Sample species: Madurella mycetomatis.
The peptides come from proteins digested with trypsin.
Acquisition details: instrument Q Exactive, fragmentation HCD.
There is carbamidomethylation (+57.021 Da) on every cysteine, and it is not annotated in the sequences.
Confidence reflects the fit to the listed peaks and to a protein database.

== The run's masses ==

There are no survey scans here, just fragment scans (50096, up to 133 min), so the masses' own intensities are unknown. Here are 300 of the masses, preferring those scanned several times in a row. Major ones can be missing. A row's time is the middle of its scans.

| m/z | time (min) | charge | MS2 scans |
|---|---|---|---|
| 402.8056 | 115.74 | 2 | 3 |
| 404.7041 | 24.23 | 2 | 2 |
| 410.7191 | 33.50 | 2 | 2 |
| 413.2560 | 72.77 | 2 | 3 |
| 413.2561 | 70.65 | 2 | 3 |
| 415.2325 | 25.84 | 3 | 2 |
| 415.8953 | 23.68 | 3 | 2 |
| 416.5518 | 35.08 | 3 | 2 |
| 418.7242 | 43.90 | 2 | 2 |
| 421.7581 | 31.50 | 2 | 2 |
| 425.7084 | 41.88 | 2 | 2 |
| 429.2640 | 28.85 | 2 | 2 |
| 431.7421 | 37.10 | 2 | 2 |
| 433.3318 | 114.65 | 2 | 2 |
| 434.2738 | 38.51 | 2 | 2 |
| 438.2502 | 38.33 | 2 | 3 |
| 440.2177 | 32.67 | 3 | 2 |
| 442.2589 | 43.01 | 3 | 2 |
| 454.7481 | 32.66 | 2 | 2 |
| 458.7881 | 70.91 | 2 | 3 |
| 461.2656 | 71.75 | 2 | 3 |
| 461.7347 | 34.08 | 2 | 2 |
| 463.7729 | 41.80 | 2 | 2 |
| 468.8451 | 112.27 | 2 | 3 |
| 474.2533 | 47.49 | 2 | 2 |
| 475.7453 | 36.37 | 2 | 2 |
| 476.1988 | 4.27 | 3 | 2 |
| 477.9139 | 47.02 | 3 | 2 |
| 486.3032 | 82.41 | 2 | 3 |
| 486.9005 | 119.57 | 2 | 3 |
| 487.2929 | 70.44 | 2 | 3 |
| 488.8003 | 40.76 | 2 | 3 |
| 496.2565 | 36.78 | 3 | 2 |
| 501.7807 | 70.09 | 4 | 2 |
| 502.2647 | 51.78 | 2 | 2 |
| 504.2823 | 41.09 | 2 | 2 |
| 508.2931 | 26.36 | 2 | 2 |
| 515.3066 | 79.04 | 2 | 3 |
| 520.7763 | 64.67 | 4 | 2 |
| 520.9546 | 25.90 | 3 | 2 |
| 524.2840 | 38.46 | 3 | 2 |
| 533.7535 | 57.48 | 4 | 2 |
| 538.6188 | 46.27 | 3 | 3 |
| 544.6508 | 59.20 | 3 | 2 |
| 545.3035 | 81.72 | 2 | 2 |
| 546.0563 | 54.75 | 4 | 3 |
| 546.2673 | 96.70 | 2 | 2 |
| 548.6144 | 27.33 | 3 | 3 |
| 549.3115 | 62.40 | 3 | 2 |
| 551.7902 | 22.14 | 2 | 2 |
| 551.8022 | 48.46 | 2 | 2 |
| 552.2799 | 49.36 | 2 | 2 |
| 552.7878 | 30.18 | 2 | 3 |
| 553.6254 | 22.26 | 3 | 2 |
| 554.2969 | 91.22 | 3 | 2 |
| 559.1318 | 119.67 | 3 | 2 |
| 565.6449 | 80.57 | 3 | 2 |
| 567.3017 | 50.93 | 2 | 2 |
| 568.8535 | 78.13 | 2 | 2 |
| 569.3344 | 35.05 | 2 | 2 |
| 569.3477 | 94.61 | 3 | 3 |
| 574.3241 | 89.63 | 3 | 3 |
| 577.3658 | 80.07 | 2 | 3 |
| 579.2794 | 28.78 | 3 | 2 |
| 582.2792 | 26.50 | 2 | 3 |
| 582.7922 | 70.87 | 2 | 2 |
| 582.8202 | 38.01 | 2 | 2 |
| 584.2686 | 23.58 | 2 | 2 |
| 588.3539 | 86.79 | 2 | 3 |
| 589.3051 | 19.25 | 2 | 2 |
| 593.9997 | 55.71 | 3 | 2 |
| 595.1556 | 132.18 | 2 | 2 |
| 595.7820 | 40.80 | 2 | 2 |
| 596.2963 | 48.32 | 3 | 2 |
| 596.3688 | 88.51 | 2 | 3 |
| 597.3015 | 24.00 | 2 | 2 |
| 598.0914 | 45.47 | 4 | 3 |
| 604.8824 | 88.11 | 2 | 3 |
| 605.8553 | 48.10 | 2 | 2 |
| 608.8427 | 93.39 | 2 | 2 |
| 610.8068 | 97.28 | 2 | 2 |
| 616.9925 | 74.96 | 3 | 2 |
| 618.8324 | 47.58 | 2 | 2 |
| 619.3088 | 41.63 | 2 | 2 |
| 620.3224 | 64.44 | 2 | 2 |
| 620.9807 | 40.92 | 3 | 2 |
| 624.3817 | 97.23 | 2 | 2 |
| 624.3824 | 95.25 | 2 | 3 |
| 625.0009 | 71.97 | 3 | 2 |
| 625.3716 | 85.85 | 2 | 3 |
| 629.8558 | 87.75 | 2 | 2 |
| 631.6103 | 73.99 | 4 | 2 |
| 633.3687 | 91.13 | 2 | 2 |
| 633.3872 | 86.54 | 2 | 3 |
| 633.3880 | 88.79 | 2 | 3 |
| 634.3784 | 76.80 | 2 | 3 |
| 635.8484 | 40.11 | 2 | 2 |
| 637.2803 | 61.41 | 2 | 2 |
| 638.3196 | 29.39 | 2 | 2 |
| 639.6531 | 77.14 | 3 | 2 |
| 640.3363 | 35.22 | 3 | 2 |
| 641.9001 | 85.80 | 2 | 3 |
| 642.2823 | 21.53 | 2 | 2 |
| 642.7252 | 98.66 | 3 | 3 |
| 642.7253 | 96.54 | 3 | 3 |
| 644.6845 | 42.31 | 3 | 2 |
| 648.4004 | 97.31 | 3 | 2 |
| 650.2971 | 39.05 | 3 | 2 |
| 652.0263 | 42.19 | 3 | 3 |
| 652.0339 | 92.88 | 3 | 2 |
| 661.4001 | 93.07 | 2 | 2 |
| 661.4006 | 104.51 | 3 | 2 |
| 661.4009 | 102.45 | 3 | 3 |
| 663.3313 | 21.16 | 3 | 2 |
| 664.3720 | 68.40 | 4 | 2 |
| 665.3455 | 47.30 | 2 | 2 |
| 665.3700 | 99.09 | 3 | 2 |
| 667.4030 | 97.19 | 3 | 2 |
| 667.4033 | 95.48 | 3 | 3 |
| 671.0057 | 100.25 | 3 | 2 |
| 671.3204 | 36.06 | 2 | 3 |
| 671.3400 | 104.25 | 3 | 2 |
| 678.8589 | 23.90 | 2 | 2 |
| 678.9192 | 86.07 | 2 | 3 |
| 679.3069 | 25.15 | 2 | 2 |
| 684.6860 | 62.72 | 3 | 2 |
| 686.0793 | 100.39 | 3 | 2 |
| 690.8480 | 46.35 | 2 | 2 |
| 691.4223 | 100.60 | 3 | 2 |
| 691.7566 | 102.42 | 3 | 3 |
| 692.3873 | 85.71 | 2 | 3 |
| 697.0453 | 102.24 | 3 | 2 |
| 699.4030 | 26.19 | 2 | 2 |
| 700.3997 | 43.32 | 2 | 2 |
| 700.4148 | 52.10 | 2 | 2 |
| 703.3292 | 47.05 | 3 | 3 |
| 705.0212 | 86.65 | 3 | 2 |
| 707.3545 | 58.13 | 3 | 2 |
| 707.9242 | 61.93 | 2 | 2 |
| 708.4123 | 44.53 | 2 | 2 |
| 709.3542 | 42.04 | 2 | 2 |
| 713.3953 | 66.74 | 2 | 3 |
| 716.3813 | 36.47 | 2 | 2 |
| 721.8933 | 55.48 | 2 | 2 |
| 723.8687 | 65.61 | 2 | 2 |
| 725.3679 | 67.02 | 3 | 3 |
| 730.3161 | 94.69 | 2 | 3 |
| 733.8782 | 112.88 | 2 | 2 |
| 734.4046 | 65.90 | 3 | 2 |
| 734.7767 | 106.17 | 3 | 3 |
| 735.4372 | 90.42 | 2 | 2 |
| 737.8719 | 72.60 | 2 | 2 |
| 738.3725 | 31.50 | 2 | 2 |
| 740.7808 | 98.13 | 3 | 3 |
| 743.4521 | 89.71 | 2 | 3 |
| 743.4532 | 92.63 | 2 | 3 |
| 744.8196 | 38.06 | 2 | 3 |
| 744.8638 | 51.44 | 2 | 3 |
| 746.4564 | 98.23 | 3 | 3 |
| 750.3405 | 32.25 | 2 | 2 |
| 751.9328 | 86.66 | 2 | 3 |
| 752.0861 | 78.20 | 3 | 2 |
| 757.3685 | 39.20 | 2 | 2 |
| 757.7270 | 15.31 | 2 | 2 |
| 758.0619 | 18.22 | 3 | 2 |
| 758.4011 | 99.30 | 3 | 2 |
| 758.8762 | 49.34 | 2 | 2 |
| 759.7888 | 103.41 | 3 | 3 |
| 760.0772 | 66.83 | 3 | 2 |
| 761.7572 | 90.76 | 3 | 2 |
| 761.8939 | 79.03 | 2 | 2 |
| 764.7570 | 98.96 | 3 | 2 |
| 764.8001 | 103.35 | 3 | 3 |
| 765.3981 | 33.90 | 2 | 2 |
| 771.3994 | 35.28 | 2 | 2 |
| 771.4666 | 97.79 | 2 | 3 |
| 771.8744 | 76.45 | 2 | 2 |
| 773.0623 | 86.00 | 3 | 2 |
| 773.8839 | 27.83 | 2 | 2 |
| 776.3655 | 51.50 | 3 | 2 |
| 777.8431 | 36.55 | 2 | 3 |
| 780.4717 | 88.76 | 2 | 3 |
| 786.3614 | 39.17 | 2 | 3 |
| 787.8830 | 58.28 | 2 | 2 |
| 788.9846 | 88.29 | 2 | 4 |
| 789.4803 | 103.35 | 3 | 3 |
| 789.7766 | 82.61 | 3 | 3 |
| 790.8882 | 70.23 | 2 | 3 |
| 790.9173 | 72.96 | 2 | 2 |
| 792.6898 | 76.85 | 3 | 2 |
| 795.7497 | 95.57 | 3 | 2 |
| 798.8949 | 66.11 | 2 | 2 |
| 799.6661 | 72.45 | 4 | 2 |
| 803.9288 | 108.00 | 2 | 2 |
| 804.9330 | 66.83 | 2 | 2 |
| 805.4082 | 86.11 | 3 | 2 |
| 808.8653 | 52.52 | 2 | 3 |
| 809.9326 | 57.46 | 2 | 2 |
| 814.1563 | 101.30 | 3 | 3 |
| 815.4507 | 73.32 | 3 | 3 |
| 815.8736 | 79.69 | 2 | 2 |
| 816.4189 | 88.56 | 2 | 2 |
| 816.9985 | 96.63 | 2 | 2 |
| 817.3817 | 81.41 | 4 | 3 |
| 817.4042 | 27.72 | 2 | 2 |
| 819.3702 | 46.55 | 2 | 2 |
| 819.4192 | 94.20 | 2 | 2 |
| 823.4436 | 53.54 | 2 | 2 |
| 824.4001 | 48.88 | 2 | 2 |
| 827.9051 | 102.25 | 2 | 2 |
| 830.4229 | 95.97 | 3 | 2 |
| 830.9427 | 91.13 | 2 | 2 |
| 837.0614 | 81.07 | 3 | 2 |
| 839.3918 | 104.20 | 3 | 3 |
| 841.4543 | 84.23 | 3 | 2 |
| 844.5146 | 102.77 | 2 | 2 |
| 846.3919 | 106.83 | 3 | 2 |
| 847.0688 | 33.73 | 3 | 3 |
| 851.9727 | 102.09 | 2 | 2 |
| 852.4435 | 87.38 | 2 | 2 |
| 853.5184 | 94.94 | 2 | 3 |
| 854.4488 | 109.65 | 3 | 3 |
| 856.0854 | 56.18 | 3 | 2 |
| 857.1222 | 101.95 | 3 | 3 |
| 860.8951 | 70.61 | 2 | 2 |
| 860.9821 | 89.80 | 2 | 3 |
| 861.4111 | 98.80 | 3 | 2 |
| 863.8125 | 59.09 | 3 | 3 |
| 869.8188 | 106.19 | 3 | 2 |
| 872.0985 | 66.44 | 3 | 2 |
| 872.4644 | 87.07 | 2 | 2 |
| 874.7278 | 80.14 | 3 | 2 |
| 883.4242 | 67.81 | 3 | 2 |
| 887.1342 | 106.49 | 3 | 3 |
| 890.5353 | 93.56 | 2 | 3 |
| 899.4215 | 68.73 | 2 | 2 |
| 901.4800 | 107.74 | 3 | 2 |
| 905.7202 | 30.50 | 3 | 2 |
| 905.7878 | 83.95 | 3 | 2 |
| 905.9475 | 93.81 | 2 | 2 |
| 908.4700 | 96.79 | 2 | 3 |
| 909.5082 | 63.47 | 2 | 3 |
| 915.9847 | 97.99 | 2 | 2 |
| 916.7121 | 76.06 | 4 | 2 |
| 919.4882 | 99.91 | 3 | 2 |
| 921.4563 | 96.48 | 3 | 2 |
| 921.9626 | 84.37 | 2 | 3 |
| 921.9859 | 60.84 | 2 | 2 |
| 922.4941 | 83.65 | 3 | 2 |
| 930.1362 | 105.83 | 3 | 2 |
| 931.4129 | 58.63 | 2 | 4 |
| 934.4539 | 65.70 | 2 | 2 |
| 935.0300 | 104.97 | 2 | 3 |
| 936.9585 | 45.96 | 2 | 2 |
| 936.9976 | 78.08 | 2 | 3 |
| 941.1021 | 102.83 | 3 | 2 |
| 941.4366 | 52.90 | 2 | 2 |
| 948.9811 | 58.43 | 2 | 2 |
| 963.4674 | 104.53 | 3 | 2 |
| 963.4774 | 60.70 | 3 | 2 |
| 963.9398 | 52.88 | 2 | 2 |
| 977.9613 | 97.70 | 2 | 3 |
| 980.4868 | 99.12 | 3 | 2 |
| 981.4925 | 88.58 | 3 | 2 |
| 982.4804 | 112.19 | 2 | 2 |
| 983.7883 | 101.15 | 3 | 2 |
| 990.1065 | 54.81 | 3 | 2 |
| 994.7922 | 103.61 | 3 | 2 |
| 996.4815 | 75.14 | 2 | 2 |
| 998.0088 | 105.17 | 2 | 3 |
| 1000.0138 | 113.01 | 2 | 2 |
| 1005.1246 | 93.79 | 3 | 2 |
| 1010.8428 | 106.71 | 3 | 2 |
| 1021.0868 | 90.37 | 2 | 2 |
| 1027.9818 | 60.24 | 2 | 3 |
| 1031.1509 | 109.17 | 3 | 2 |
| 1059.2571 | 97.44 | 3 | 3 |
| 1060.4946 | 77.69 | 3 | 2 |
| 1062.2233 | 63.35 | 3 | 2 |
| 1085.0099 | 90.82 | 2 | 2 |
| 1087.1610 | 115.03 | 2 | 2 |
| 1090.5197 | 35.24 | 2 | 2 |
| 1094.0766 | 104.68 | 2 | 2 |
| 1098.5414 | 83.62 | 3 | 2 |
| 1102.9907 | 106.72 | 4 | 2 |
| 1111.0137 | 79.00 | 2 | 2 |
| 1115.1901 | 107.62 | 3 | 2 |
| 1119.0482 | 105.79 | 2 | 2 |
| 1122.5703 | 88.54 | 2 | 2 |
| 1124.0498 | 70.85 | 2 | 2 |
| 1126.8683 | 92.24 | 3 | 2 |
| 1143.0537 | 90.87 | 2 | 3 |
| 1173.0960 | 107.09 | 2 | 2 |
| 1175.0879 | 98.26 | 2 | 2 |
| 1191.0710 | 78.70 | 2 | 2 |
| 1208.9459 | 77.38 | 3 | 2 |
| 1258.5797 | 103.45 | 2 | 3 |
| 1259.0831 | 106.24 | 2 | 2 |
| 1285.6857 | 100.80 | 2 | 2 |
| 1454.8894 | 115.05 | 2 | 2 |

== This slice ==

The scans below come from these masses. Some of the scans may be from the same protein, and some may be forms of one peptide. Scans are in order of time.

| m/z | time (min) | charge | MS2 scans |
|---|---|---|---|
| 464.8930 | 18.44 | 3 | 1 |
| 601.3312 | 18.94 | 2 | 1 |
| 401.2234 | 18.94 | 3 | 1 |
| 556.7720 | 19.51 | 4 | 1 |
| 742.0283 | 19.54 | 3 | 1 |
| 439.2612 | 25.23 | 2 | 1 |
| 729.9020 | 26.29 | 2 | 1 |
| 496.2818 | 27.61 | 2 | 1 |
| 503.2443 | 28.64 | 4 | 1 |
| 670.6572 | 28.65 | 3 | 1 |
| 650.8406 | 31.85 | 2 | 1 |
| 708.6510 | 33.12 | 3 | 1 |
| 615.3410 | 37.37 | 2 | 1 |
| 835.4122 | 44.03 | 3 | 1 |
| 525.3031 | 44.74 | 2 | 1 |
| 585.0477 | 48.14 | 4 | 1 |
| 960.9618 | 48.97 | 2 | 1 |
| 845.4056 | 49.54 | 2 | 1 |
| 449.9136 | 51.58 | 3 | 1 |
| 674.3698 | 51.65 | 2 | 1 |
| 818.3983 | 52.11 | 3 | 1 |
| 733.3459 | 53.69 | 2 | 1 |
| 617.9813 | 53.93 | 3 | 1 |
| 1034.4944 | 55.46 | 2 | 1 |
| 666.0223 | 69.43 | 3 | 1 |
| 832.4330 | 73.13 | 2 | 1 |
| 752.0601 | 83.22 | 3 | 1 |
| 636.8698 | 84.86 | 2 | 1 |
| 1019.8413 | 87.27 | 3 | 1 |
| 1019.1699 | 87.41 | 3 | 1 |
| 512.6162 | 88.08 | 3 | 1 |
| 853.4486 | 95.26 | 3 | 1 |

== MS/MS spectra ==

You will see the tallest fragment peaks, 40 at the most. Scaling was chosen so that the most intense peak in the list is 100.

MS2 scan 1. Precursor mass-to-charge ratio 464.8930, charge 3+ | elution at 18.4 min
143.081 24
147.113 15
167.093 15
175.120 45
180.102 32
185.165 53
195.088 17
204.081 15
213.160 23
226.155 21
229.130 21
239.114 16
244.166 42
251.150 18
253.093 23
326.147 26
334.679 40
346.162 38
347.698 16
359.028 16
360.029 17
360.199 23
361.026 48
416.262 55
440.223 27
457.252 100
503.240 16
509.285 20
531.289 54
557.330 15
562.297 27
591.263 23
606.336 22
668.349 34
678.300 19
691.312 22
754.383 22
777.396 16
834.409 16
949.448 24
Leading candidate: IVACDGGGGPAGHPK, 0.99
Protein: Lactobacillus shifted protein (MMYC01_209879, A0A175VS92)
Fragment matches:
147.113: y1
185.165: a2
213.160: b2
226.155: y2-H2O
244.166: y2
509.285: y5
606.336: y6
777.396: y9
949.448: y11

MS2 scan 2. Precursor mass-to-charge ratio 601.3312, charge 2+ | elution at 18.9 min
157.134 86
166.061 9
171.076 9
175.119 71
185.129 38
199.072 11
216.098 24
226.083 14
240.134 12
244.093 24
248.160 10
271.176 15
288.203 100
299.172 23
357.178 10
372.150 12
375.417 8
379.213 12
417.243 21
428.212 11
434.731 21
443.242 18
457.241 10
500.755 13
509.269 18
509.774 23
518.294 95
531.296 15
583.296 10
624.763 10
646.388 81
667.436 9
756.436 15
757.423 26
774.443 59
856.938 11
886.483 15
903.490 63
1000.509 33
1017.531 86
Leading candidate: ALNEQKTEIR, 0.99
Protein: Glucose-6-phosphate 1-dehydrogenase (MMYC01_200563, A0A175WGN5)
Fragment matches:
157.134: a2
175.119: y1
185.129: b2
216.098: internal-NE-CO
226.083: internal-NE-H2O
244.093: internal-NE
271.176: a3
288.203: y2
299.172: b3
357.178: internal-LNE
372.150: internal-NEQ
379.213: y6-NH3++
417.243: y3
428.212: b4
443.242: y7-H2O++
500.755: y8-NH3++
509.269: y8++
509.774: y8++ 13C
518.294: y4
646.388: y5
756.436: y6-H2O
757.423: y6-NH3
774.443: y6
903.490: y7
1000.509: y8-NH3
1017.531: y8

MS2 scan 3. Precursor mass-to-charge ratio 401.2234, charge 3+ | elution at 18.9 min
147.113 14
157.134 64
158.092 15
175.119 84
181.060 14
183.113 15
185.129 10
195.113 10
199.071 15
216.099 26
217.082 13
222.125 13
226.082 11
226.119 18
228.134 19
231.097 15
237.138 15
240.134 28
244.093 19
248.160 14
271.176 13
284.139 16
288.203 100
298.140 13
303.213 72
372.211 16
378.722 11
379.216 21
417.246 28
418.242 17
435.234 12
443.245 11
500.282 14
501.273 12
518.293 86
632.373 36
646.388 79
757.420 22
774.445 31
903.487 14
Same neutral mass as scan 2, at another charge and at about the same time. Recurring here: that scan's b2, y1, y2, y3, y4, y5, y6 and y7.
Leading candidate: ALNEQKTEIR, 0.99
Protein: Glucose-6-phosphate 1-dehydrogenase (MMYC01_200563, A0A175WGN5)
Fragment matches:
157.134: a2
158.092: y1-NH3
175.119: y1
185.129: b2
216.099: internal-NE-CO
226.082: internal-NE-H2O
228.134: internal-LN
231.097: internal-TE
244.093: internal-NE
271.176: a3
288.203: y2
378.722: y6-H2O++
379.216: y6-NH3++
417.246: y3
443.245: y7-H2O++
500.282: y4-H2O
518.293: y4
646.388: y5
757.420: y6-NH3
774.445: y6
903.487: y7

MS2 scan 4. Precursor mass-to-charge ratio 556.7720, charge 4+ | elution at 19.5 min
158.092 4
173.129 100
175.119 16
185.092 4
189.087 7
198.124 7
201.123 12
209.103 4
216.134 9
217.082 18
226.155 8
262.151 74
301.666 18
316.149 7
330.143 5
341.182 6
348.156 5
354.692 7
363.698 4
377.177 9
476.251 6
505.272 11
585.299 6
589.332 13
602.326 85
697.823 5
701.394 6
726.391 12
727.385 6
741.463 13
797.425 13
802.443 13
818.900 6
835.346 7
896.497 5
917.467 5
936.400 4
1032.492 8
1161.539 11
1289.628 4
Leading candidate: SLDGSKPSYKEDDTVPKDSR, 0.99
Protein: Glucose-6-phosphate 1-dehydrogenase (MMYC01_200563, A0A175WGN5)
Fragment matches:
158.092: y1-NH3
173.129: a2
175.119: y1
185.092: internal-PS
189.087: internal-DT-CO
198.124: internal-SK-H2O
201.123: b2
216.134: internal-SK
217.082: internal-DT
226.155: internal-KP
262.151: y2
301.666: y5++
316.149: b3
330.143: internal-PSY-H2O
341.182: internal-PKD
348.156: internal-PSY
377.177: y3
476.251: internal-KPSY
505.272: y4
585.299: y5-NH3
602.326: y5
701.394: y6
802.443: y7
818.900: y14++
917.467: y8
1032.492: y9
1161.539: y10
1289.628: y11

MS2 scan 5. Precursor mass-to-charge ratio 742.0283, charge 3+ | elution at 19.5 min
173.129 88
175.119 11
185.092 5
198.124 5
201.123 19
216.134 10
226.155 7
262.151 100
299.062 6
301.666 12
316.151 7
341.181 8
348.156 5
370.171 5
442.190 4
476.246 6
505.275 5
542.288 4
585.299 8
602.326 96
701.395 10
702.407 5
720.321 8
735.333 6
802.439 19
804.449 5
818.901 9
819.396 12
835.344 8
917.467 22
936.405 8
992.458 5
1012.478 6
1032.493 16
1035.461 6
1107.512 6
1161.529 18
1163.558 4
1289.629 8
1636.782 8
Same neutral mass as scan 4, at another charge and at about the same time. Shared peaks include scan 4's y5++, y6, y7, y8, y9, y10, y11 and y14++.
Leading candidate: SLDGSKPSYKEDDTVPKDSR, 0.99
Protein: Glucose-6-phosphate 1-dehydrogenase (MMYC01_200563, A0A175WGN5)
Fragment matches:
173.129: a2
175.119: y1
185.092: internal-PS
198.124: internal-SK-H2O
201.123: b2
216.134: internal-SK
226.155: internal-KP
262.151: y2
301.666: y5++
316.151: b3
341.181: internal-PKD
348.156: internal-PSY
442.190: b5-H2O
505.275: y4
585.299: y5-NH3
602.326: y5
701.395: y6
720.321: internal-PSYKED
802.439: y7
818.901: y14++
819.396: y14++ 13C
917.467: y8
1012.478: y18++
1032.493: y9
1161.529: y10
1289.629: y11
1636.782: y14

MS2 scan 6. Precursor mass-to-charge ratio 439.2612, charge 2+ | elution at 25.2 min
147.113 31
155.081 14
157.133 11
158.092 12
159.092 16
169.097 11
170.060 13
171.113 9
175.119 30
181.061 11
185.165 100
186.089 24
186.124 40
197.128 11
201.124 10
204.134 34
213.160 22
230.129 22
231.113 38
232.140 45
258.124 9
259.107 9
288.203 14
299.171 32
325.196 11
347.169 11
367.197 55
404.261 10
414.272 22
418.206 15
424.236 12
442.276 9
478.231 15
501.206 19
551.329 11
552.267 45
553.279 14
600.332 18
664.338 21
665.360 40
Leading candidate: VIIGQYGK, 0.99
Protein: Glucose-6-phosphate 1-dehydrogenase (MMYC01_200563, A0A175WGN5)
Fragment matches:
147.113: y1
185.165: a2
186.124: y2-H2O
204.134: y2
213.160: b2
299.171: internal-IGQ
367.197: y3
478.231: y4-NH3
665.360: y6

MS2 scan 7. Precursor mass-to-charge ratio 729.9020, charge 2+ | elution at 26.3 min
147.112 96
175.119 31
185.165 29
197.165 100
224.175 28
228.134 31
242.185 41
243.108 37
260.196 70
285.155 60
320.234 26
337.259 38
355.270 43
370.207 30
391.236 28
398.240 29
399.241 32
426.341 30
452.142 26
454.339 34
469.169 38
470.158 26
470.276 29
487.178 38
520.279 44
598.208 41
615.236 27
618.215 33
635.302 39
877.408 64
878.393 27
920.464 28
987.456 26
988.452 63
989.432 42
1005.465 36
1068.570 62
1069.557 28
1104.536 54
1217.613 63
Leading candidate: no peptide assigned

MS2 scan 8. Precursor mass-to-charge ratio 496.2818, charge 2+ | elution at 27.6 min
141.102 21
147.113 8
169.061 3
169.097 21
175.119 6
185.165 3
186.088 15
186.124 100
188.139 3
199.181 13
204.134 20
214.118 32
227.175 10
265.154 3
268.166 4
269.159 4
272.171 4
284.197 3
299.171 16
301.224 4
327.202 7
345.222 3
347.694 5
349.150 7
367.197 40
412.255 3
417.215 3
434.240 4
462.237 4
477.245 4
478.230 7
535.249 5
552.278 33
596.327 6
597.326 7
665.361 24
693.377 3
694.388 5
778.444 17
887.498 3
Against scan 6, the neutral mass is about 114.04 Da heavier. The peaks in common include that scan's y1, y2, y3 and y6. Shifted by that mass: scan 6's b2 to 327.202 (b3 here).
Leading candidate: NVIIGQYGK, 0.99
Protein: Glucose-6-phosphate 1-dehydrogenase (MMYC01_200563, A0A175WGN5)
Fragment matches:
147.113: y1
186.088: internal-GQ
186.124: a2
199.181: internal-II-CO
204.134: y2
214.118: b2
227.175: internal-II
284.197: internal-IIG
299.171: internal-IGQ
327.202: b3
349.150: internal-GQY
367.197: y3
412.255: internal-IIGQ
462.237: internal-IGQY
477.245: y4-H2O
478.230: y4-NH3
535.249: y5-NH3
552.278: y5
665.361: y6
778.444: y7

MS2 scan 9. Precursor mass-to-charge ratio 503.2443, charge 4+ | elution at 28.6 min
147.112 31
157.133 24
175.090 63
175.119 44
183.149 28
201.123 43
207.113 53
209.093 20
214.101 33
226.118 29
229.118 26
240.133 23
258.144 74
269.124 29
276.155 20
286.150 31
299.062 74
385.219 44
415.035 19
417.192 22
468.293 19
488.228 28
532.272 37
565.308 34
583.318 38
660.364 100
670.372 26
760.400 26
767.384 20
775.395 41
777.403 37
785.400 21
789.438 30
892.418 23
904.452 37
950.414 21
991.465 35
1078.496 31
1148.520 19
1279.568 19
Leading candidate: AMERPISFSSEDIRDEK, 0.99
Protein: Glucose-6-phosphate 1-dehydrogenase (MMYC01_200563, A0A175WGN5)
Fragment matches:
147.112: y1
175.090: a2
258.144: y2-H2O
276.155: y2
385.219: internal-DIR
417.192: internal-MER
488.228: b4
532.272: internal-PISFS
660.364: y5
767.384: b7-H2O
775.395: y6
785.400: b7
991.465: y8
1078.496: y9

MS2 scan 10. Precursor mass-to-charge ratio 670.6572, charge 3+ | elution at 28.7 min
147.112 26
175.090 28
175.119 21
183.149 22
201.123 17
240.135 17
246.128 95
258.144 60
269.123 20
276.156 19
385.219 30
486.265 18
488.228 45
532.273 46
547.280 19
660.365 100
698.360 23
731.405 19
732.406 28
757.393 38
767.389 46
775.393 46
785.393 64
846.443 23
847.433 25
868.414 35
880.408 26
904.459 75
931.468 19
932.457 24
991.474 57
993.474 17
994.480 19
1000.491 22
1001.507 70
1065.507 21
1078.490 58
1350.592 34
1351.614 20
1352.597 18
Same neutral mass as scan 9, at another charge and at about the same time. The peaks in common include scan 9's b4, b7, y1, y2, y5, y6, y8 and y9.
Leading candidate: AMERPISFSSEDIRDEK, 0.99
Protein: Glucose-6-phosphate 1-dehydrogenase (MMYC01_200563, A0A175WGN5)
Fragment matches:
147.112: y1
175.090: a2
201.123: internal-IS
258.144: y2-H2O
276.156: y2
385.219: internal-DIR
488.228: b4
532.273: internal-PISFS
547.280: y4
660.365: y5
698.360: b6
757.393: y6-H2O
767.389: b7-H2O
775.393: y6
785.393: b7
904.459: y15++
932.457: b8
991.474: y8
1078.490: y9
1350.592: b12

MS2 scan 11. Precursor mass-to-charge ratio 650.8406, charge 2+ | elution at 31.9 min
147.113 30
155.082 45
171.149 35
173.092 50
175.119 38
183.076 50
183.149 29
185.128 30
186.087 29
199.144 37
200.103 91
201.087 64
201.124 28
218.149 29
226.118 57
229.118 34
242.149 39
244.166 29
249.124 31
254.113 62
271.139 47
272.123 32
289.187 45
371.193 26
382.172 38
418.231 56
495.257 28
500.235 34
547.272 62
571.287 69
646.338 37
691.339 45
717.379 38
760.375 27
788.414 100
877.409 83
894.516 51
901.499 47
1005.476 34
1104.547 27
Leading candidate: EAAQIAAVEEAAK, 0.99
Protein: mRNA 3'-end-processing protein RNA14 (MMYC01_203818, A0A175WB21)
Fragment matches:
147.113: y1
173.092: a2
183.076: b2-H2O
185.128: internal-IA
200.103: internal-AQ
201.087: b2
201.124: y2-NH3
218.149: y2
229.118: internal-VE
242.149: internal-QI
254.113: b3-H2O
271.139: internal-AAQ
272.123: b3
289.187: y3
371.193: internal-AAVE
382.172: b4-H2O
418.231: y4
495.257: b5-H2O
547.272: y5
646.338: y6
717.379: y7
788.414: y8
901.499: y9

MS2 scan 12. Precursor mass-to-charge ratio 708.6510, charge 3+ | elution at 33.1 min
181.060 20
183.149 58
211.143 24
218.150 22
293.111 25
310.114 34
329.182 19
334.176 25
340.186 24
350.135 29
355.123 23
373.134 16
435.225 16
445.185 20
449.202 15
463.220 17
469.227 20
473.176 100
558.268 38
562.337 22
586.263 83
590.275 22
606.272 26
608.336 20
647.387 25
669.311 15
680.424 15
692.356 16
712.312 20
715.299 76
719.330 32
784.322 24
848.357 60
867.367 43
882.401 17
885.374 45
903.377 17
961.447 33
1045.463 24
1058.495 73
Leading candidate: HGDYIESTYPIEENEEAK, 0.99
Protein: mRNA 3'-end-processing protein RNA14 (MMYC01_203818, A0A175WB21)
Fragment matches:
183.149: internal-PI-CO
211.143: internal-PI
218.150: y2
310.114: b3
329.182: y3-H2O
340.186: internal-PIE
355.123: internal-EEN-H2O
373.134: internal-EEN
445.185: a4
449.202: internal-GDYI
469.227: internal-PIEE
473.176: b4
558.268: a5
586.263: b5
590.275: y5
712.312: internal-PIEENE
715.299: b6
719.330: y6
784.322: b7-H2O
848.357: y7
885.374: b8-H2O
903.377: b8
961.447: y8
1058.495: y9

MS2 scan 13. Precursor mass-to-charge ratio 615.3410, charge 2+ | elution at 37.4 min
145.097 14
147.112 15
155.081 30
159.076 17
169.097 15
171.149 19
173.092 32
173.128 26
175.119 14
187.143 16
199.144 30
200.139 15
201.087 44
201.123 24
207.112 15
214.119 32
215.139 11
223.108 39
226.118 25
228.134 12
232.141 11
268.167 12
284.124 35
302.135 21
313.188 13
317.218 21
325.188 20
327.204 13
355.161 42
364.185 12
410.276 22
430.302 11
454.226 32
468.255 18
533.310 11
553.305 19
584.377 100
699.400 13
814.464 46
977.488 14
Leading candidate: ATTGSLDPGLGIK, 0.99
Protein: Vacuolar aminopeptidase 1 (MMYC01_205984, A0A175VYD7)
Fragment matches:
145.097: a2
147.112: y1
155.081: b2-H2O
173.092: b2
228.134: internal-GLG
268.167: internal-PGL
317.218: y3
325.188: internal-PGLG
430.302: y4
584.377: y6
699.400: y7

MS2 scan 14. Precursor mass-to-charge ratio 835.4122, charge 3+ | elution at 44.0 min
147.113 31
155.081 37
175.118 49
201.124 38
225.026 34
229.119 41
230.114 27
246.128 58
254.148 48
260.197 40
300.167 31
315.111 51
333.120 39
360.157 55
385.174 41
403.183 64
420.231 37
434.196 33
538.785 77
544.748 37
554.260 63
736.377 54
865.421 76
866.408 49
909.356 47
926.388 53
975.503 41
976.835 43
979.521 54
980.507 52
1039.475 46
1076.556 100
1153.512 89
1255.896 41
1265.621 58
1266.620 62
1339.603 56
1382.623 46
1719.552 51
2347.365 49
Leading candidate: ATVEPRPQQEEYPGQQFVCLK, 0.90
Protein: Large ribosomal subunit protein uL6m (MMYC01_200073, A0A150ASQ4)
Fragment matches:
147.113: y1
155.081: b2-H2O
254.148: b3-H2O
260.197: y2
420.231: y3
538.785: y9++
736.377: internal-PRPQQE
979.521: y8
1076.556: y9
1265.621: b11
1266.620: b11 13C

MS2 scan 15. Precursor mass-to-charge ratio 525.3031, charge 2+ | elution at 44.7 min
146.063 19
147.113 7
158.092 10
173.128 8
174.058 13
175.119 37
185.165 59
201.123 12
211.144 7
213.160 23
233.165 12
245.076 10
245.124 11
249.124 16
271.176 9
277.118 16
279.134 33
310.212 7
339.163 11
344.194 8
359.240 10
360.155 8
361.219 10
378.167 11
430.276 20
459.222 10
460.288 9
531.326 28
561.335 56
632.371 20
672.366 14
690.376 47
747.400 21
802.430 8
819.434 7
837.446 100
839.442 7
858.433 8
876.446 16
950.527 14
Leading candidate: VLFETVVSR, 0.99
Protein: mRNA 3'-end-processing protein RNA14 (MMYC01_203818, A0A175WB21)
Fragment matches:
158.092: y1-NH3
173.128: internal-TV-CO
175.119: y1
185.165: a2
201.123: internal-TV
213.160: b2
245.124: y2-NH3
249.124: internal-FE-CO
277.118: internal-FE
344.194: y3-NH3
360.155: internal-FET-H2O
361.219: y3
378.167: internal-FET
460.288: y4
561.335: y5
672.366: y6-H2O
690.376: y6
819.434: y7-H2O
837.446: y7
950.527: y8

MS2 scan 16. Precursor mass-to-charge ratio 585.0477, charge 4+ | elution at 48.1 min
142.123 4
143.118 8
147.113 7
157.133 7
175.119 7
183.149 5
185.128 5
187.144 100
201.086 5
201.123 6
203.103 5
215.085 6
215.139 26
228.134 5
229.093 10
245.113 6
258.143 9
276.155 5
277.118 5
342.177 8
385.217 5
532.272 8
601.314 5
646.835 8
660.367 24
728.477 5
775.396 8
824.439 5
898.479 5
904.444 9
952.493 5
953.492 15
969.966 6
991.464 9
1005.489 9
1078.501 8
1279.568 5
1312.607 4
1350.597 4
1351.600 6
Against scan 10, the neutral mass is about 327.21 Da heavier. Shared peaks include scan 10's y1, y2, y5, y6, y8 and y9.
Leading candidate: TLLAMERPISFSSEDIRDEK, 0.99
Protein: Glucose-6-phosphate 1-dehydrogenase (MMYC01_200563, A0A175WGN5)
Fragment matches:
147.113: y1
157.133: internal-LA-CO
185.128: internal-LA
187.144: a2
201.123: internal-IS
215.139: b2
258.143: y2-H2O
276.155: y2
385.217: internal-DIR
660.367: y5
775.396: y6
904.444: y7
969.966: y16++
991.464: y8
1005.489: y17++
1078.501: y9
1312.607: y11

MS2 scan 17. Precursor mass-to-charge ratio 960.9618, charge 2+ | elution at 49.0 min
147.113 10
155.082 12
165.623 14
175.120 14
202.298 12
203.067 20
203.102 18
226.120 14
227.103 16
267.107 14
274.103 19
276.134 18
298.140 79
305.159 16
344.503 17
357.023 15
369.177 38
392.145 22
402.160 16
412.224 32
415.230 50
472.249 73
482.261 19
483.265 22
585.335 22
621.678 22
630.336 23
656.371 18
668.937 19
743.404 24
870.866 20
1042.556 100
Leading candidate: SDAAGYQWPTTSALGPGNK, 0.99
Protein: Glucose-6-phosphate 1-dehydrogenase (MMYC01_200563, A0A175WGN5)
Fragment matches:
147.113: y1
155.082: internal-GP
203.067: b2
203.102: internal-TT
274.103: b3
402.160: b5
415.230: y4
472.249: y5
585.335: y6
656.371: y7
743.404: y8
1042.556: y11

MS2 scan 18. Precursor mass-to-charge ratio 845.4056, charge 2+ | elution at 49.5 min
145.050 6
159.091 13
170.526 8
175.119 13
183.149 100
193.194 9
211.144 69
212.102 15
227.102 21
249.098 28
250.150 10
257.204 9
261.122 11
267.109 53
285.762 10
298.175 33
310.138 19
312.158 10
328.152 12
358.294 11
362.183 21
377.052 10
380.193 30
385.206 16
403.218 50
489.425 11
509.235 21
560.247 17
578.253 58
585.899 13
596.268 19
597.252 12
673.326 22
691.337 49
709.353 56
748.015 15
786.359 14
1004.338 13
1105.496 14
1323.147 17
Leading candidate: EHLESLPETSYPLSS as its M+1 isotope, 0.90
Protein: Lactobacillus shifted protein (MMYC01_209879, A0A175VS92)
Fragment matches:
183.149: internal-LP-CO
211.144: internal-LP
227.102: internal-PE
249.098: b2-H2O
261.122: internal-YP
267.109: b2
298.175: internal-SLP
310.138: internal-PET-H2O
328.152: internal-PET
362.183: b3-H2O
380.193: b3
385.206: y4-H2O
403.218: y4
509.235: b4
578.253: b5-H2O
596.268: b5
691.337: b6-H2O
709.353: b6

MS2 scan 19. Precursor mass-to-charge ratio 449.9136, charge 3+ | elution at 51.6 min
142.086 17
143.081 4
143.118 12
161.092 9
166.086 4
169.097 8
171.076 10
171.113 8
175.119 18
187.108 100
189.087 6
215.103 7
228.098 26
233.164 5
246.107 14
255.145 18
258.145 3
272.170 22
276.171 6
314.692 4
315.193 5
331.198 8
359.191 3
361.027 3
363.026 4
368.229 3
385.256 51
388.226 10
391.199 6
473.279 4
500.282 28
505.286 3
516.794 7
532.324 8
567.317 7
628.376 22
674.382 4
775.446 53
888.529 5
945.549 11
Leading candidate: DVTSGIFKDIPR, 0.99
Protein: Glucose-6-phosphate 1-dehydrogenase (MMYC01_200563, A0A175WGN5)
Fragment matches:
143.118: internal-GI-CO
161.092: internal-TS-CO
171.076: internal-TS-H2O
171.113: internal-GI
175.119: y1
187.108: a2
189.087: internal-TS
215.103: b2
228.098: internal-TSG-H2O
246.107: internal-TSG
255.145: y2-NH3
258.145: internal-SGI
272.170: y2
276.171: internal-FK
314.692: y5++
359.191: internal-TSGI
368.229: y3-NH3
385.256: y3
388.226: y6++
391.199: internal-FKD
473.279: y8++
500.282: y4
516.794: y9++
567.317: y10++
628.376: y5
775.446: y6
888.529: y7
945.549: y8

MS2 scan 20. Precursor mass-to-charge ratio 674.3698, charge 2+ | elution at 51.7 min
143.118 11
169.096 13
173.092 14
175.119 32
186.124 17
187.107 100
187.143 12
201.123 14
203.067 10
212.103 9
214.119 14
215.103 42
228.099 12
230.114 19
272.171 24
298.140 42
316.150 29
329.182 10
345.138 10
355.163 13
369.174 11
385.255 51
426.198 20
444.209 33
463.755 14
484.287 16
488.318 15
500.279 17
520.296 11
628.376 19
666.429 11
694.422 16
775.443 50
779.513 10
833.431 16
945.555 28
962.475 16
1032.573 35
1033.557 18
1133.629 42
Same neutral mass as scan 19, at another charge and at about the same time. The peaks in common include scan 19's b2, y1, y2, y3, y4, y5, y6 and y8.
Leading candidate: DVTSGIFKDIPR, 0.99
Protein: Glucose-6-phosphate 1-dehydrogenase (MMYC01_200563, A0A175WGN5)
Fragment matches:
175.119: y1
187.107: a2
201.123: internal-VT
215.103: b2
272.171: y2
298.140: b3-H2O
316.150: b3
385.255: y3
500.279: y4
628.376: y5
775.443: y6
945.555: y8
1032.573: y9
1133.629: y10

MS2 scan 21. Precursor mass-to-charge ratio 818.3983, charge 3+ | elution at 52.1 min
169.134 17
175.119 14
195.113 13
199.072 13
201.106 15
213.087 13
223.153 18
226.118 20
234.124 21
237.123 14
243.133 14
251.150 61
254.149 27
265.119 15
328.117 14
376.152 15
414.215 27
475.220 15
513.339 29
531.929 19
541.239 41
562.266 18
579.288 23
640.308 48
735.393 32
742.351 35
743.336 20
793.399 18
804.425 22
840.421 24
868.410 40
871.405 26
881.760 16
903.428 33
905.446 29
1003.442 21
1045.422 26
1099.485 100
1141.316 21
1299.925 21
Leading candidate: LHYLDDNKEIIPMEYPYGSR, 0.90
Protein: Glucose-6-phosphate 1-dehydrogenase (MMYC01_200563, A0A175WGN5)
Fragment matches:
175.119: y1
223.153: a2
251.150: b2
414.215: b3
541.239: y9-H2O++
562.266: y5-NH3
579.288: y5
742.351: y6
1099.485: y9

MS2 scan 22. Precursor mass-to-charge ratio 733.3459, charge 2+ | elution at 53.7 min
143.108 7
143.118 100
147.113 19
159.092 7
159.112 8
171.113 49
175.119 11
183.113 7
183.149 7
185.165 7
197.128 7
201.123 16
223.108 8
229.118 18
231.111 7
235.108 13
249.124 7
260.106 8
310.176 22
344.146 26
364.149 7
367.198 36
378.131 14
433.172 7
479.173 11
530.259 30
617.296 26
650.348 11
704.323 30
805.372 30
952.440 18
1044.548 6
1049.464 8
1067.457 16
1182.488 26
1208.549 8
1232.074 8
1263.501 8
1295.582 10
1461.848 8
Leading candidate: AVLDDFTSSYGYK, 0.99
Protein: Glucose-6-phosphate 1-dehydrogenase (MMYC01_200563, A0A175WGN5)
Fragment matches:
143.118: a2
147.113: y1
171.113: b2
201.123: internal-LD-CO
229.118: internal-LD
231.111: internal-FT-H2O
249.124: internal-FT
310.176: y2
344.146: internal-LDD
364.149: internal-DFT
367.198: y3
378.131: internal-DDF
479.173: internal-DDFT
530.259: y4
617.296: y5
704.323: y6
805.372: y7
952.440: y8
1049.464: y9-H2O
1067.457: y9
1182.488: y10
1295.582: y11

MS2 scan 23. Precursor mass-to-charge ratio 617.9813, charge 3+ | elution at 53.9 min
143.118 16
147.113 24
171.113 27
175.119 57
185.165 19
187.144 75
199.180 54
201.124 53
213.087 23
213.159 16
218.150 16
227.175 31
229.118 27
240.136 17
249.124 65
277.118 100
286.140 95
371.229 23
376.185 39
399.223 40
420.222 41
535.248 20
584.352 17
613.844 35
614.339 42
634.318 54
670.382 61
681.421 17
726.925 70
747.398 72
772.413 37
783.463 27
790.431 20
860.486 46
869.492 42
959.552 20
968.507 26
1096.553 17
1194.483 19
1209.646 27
Leading candidate: no reliable match

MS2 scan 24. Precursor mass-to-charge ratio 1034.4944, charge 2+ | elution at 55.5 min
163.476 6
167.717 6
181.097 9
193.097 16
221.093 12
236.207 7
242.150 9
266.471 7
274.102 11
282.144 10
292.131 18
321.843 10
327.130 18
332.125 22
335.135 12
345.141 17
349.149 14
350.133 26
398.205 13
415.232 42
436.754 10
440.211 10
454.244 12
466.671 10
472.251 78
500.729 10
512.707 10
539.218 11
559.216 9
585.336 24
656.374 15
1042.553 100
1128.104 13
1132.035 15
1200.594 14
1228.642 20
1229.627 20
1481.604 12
Relative to scan 17, this peptide measures about 147.07 Da heavier. Recurring here: scan 17's y4, y5, y6, y7 and y11. Shifted by that mass: that scan's b2 to 350.133 (b3 here).
Leading candidate: FSDAAGYQWPTTSALGPGNK, 0.90
Protein: Glucose-6-phosphate 1-dehydrogenase (MMYC01_200563, A0A175WGN5)
Fragment matches:
193.097: internal-GY-CO
221.093: internal-GY
242.150: internal-ALG
274.102: internal-SDA
292.131: internal-YQ
332.125: b3-H2O
345.141: internal-SDAA
349.149: internal-GYQ
350.133: b3
398.205: y4-NH3
415.232: y4
472.251: y5
585.336: y6
656.374: y7
1042.553: y11
1228.642: y12

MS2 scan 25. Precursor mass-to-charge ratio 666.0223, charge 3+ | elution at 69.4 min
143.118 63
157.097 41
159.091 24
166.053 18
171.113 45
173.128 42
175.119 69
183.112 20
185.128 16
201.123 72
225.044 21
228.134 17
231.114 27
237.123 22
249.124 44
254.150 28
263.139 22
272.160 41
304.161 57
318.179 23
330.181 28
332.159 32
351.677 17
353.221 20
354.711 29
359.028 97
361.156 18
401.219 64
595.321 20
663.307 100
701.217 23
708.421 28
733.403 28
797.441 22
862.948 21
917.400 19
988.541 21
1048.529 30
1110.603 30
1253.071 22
Leading candidate: GLTMQTVVTELDLTYRR, 0.90
Protein: Glucose-6-phosphate 1-dehydrogenase (MMYC01_200563, A0A175WGN5)
Fragment matches:
143.118: a2
171.113: b2
175.119: y1
254.150: b3-H2O
272.160: b3
354.711: y5++
361.156: internal-TMQ
595.321: y4
708.421: y5
733.403: y12++
797.441: y13++
862.948: y14++
1048.529: y8-NH3

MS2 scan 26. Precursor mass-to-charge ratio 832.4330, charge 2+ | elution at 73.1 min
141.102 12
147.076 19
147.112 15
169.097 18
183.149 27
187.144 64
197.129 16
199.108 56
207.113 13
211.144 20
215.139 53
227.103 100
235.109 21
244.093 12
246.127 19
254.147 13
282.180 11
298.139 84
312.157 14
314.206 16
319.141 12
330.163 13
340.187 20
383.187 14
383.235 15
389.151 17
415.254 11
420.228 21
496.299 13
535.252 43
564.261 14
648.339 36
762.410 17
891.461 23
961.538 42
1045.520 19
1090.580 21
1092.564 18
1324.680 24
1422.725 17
Leading candidate: IPEAYESLILDCIK, 0.99
Protein: Glucose-6-phosphate 1-dehydrogenase (MMYC01_200563, A0A175WGN5)
Fragment matches:
147.112: y1
183.149: a2
211.144: b2
298.139: internal-PEA
312.157: internal-ESL-H2O
314.206: internal-SLI
330.163: internal-ESL
340.187: b3
389.151: internal-LDC
420.228: y3
535.252: y4
648.339: y5
961.538: y8
1090.580: y9
1324.680: y11

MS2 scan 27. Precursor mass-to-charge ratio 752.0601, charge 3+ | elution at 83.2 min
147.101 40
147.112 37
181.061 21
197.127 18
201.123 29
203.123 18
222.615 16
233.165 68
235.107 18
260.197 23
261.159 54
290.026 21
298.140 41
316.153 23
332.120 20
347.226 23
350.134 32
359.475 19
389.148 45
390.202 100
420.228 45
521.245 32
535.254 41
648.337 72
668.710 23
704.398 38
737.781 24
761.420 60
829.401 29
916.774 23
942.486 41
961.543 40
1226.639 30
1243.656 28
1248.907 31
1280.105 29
Relative to scan 26, this peptide measures about 590.31 Da heavier. Recurring here: that scan's y1, y3, y4, y5 and y8.
Leading candidate: FSDLKIPEAYESLILDCIK, 0.99
Protein: Glucose-6-phosphate 1-dehydrogenase (MMYC01_200563, A0A175WGN5)
Fragment matches:
147.112: y1
235.107: b2
260.197: y2
298.140: internal-PEA
332.120: b3-H2O
350.134: b3
389.148: internal-LDC
420.228: y3
535.254: y4
648.337: y5
704.398: b6
761.420: y6
961.543: y8

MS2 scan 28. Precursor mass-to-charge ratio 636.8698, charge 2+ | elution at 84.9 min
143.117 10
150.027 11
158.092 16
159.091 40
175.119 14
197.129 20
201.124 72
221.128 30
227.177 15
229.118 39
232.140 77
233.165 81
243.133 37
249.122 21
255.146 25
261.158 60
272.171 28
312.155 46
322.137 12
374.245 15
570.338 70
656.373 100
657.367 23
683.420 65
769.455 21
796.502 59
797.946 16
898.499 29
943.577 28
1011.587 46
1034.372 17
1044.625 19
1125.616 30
Leading candidate: DITFLLGQIPR, 0.99
Protein: mRNA 3'-end-processing protein RNA14 (MMYC01_203818, A0A175WB21)
Fragment matches:
158.092: y1-NH3
175.119: y1
201.124: a2
221.128: internal-TF-CO
227.177: internal-LL
229.118: b2
233.165: internal-FL-CO
249.122: internal-TF
255.146: y2-NH3
261.158: internal-FL
272.171: y2
312.155: b3-H2O
374.245: internal-FLL
570.338: y5
683.420: y6
796.502: y7
943.577: y8
1044.625: y9

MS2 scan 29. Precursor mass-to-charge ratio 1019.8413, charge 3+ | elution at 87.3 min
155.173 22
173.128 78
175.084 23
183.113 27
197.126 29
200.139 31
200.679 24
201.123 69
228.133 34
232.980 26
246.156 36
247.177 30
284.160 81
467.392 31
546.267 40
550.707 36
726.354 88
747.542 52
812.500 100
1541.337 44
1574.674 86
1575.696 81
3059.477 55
Leading candidate: TVTVTGPLGSLNLEVPDYMNIDHDVEAR as its M+2 isotope, 0.60
Protein: Large ribosomal subunit protein uL6m (MMYC01_200073, A0A150ASQ4), if the peptide is right
Fragment matches:
173.128: a2
183.113: b2-H2O
200.139: internal-LN-CO
201.123: b2
228.133: internal-LN
246.156: y2
284.160: b3-H2O
726.354: y6
1574.674: y13

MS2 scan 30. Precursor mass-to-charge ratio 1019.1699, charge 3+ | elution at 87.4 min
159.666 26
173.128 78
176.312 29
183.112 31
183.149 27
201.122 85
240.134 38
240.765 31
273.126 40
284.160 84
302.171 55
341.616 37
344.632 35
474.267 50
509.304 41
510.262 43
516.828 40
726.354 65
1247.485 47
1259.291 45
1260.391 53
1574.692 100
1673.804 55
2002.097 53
Leading candidate: TVTVTGPLGSLNLEVPDYMNIDHDVEAR, 0.60
Protein: Large ribosomal subunit protein uL6m (MMYC01_200073, A0A150ASQ4), if the peptide is right
Fragment matches:
173.128: a2
183.112: b2-H2O
201.122: b2
284.160: b3-H2O
302.171: b3
474.267: y4
726.354: y6
1574.692: y13

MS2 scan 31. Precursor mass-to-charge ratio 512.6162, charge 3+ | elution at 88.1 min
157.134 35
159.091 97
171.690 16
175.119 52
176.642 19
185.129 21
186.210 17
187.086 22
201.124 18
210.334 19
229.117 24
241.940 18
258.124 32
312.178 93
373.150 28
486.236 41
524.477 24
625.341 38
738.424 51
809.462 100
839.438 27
Leading candidate: GALDAWLALIAEHR, 0.90
Protein: mRNA 3'-end-processing protein RNA14 (MMYC01_203818, A0A175WB21)
Fragment matches:
157.134: internal-AL-CO
159.091: imm W
175.119: y1
185.129: internal-AL
201.124: internal-LD-CO
229.117: internal-LD
258.124: internal-AW
312.178: y2
373.150: internal-DAW
486.236: internal-LDAW
625.341: y5
738.424: y6
809.462: y7

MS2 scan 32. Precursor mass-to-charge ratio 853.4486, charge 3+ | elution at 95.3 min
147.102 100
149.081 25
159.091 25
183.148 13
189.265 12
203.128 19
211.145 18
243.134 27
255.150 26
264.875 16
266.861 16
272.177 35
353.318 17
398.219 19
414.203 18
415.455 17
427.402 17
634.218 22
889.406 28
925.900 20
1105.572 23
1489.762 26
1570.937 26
Leading candidate: none found

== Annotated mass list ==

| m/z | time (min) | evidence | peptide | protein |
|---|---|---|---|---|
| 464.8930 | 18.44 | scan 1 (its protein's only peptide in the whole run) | IVACDGGGGPAGHPK | Lactobacillus shifted protein (A0A175VS92) (rests on one peptide) |
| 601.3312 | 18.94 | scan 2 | ALNEQKTEIR | Glucose-6-phosphate 1-dehydrogenase (A0A175WGN5) |
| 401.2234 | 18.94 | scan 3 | ALNEQKTEIR | Glucose-6-phosphate 1-dehydrogenase (A0A175WGN5) |
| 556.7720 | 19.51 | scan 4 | SLDGSKPSYKEDDTVPKDSR | Glucose-6-phosphate 1-dehydrogenase (A0A175WGN5) |
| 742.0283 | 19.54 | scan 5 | SLDGSKPSYKEDDTVPKDSR | Glucose-6-phosphate 1-dehydrogenase (A0A175WGN5) |
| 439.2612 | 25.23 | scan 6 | VIIGQYGK | Glucose-6-phosphate 1-dehydrogenase (A0A175WGN5) |
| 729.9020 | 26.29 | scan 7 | no label | - |
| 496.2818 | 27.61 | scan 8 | NVIIGQYGK | Glucose-6-phosphate 1-dehydrogenase (A0A175WGN5) |
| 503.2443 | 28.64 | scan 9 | AMERPISFSSEDIRDEK | Glucose-6-phosphate 1-dehydrogenase (A0A175WGN5) |
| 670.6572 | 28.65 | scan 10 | AMERPISFSSEDIRDEK | Glucose-6-phosphate 1-dehydrogenase (A0A175WGN5) |
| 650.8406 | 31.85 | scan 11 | EAAQIAAVEEAAK | mRNA 3'-end-processing protein RNA14 (A0A175WB21) |
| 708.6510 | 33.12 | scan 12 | HGDYIESTYPIEENEEAK | mRNA 3'-end-processing protein RNA14 (A0A175WB21) |
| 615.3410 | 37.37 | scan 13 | ATTGSLDPGLGIK | Vacuolar aminopeptidase 1 (A0A175VYD7) |
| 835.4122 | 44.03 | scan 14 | ATVEPRPQQEEYPGQQFVCLK | Large ribosomal subunit protein uL6m (A0A150ASQ4) |
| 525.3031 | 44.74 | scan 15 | VLFETVVSR | mRNA 3'-end-processing protein RNA14 (A0A175WB21) |
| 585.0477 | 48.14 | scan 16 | TLLAMERPISFSSEDIRDEK | Glucose-6-phosphate 1-dehydrogenase (A0A175WGN5) |
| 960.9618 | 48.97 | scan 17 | SDAAGYQWPTTSALGPGNK | Glucose-6-phosphate 1-dehydrogenase (A0A175WGN5) |
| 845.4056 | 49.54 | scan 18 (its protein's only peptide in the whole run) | EHLESLPETSYPLSS as its M+1 isotope | Lactobacillus shifted protein (A0A175VS92) (rests on one peptide) |
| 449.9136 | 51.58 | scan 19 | DVTSGIFKDIPR | Glucose-6-phosphate 1-dehydrogenase (A0A175WGN5) |
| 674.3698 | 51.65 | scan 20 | DVTSGIFKDIPR | Glucose-6-phosphate 1-dehydrogenase (A0A175WGN5) |
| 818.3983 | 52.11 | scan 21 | LHYLDDNKEIIPMEYPYGSR | Glucose-6-phosphate 1-dehydrogenase (A0A175WGN5) |
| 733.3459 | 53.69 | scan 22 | AVLDDFTSSYGYK | Glucose-6-phosphate 1-dehydrogenase (A0A175WGN5) |
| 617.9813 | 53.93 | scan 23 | no label | - |
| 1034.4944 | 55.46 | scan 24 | FSDAAGYQWPTTSALGPGNK | Glucose-6-phosphate 1-dehydrogenase (A0A175WGN5) |
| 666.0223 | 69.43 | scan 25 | GLTMQTVVTELDLTYRR | Glucose-6-phosphate 1-dehydrogenase (A0A175WGN5) |
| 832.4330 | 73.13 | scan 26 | IPEAYESLILDCIK | Glucose-6-phosphate 1-dehydrogenase (A0A175WGN5) |
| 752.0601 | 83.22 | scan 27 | FSDLKIPEAYESLILDCIK | Glucose-6-phosphate 1-dehydrogenase (A0A175WGN5) |
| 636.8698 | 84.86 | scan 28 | DITFLLGQIPR | mRNA 3'-end-processing protein RNA14 (A0A175WB21) |
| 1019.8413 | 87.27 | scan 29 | TVTVTGPLGSLNLEVPDYMNIDHDVEAR as its M+2 isotope (uncertain) | Large ribosomal subunit protein uL6m (A0A150ASQ4), if the peptide is right |
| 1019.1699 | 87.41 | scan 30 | TVTVTGPLGSLNLEVPDYMNIDHDVEAR (uncertain) | Large ribosomal subunit protein uL6m (A0A150ASQ4), if the peptide is right |
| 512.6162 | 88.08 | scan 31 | GALDAWLALIAEHR | mRNA 3'-end-processing protein RNA14 (A0A175WB21) |
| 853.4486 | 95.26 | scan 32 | no label | - |

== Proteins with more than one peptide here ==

- Scans 1 and 18: 2 peptides of Lactobacillus shifted protein (MMYC01_209879, A0A175VS92). These scans cover residues 117-131 and 158-172 of its 172 residues.
- Scans 2, 3, 4, 5, 6, 8, 9, 10, 16, 17, 19, 20, 21, 22, 24, 25, 26 and 27: 14 peptides of Glucose-6-phosphate 1-dehydrogenase (MMYC01_200563, A0A175WGN5). These scans cover residues 255-274, 288-316, 344-353, 358-369, 392-408, 410-428, 451-470 and 473-505 of its 506 residues.
- Scans 11, 12, 15, 28 and 31: 5 peptides of mRNA 3'-end-processing protein RNA14 (MMYC01_203818, A0A175WB21). These scans cover residues 190-203, 512-529, 558-570, 721-729 and 910-920 of its 1075 residues.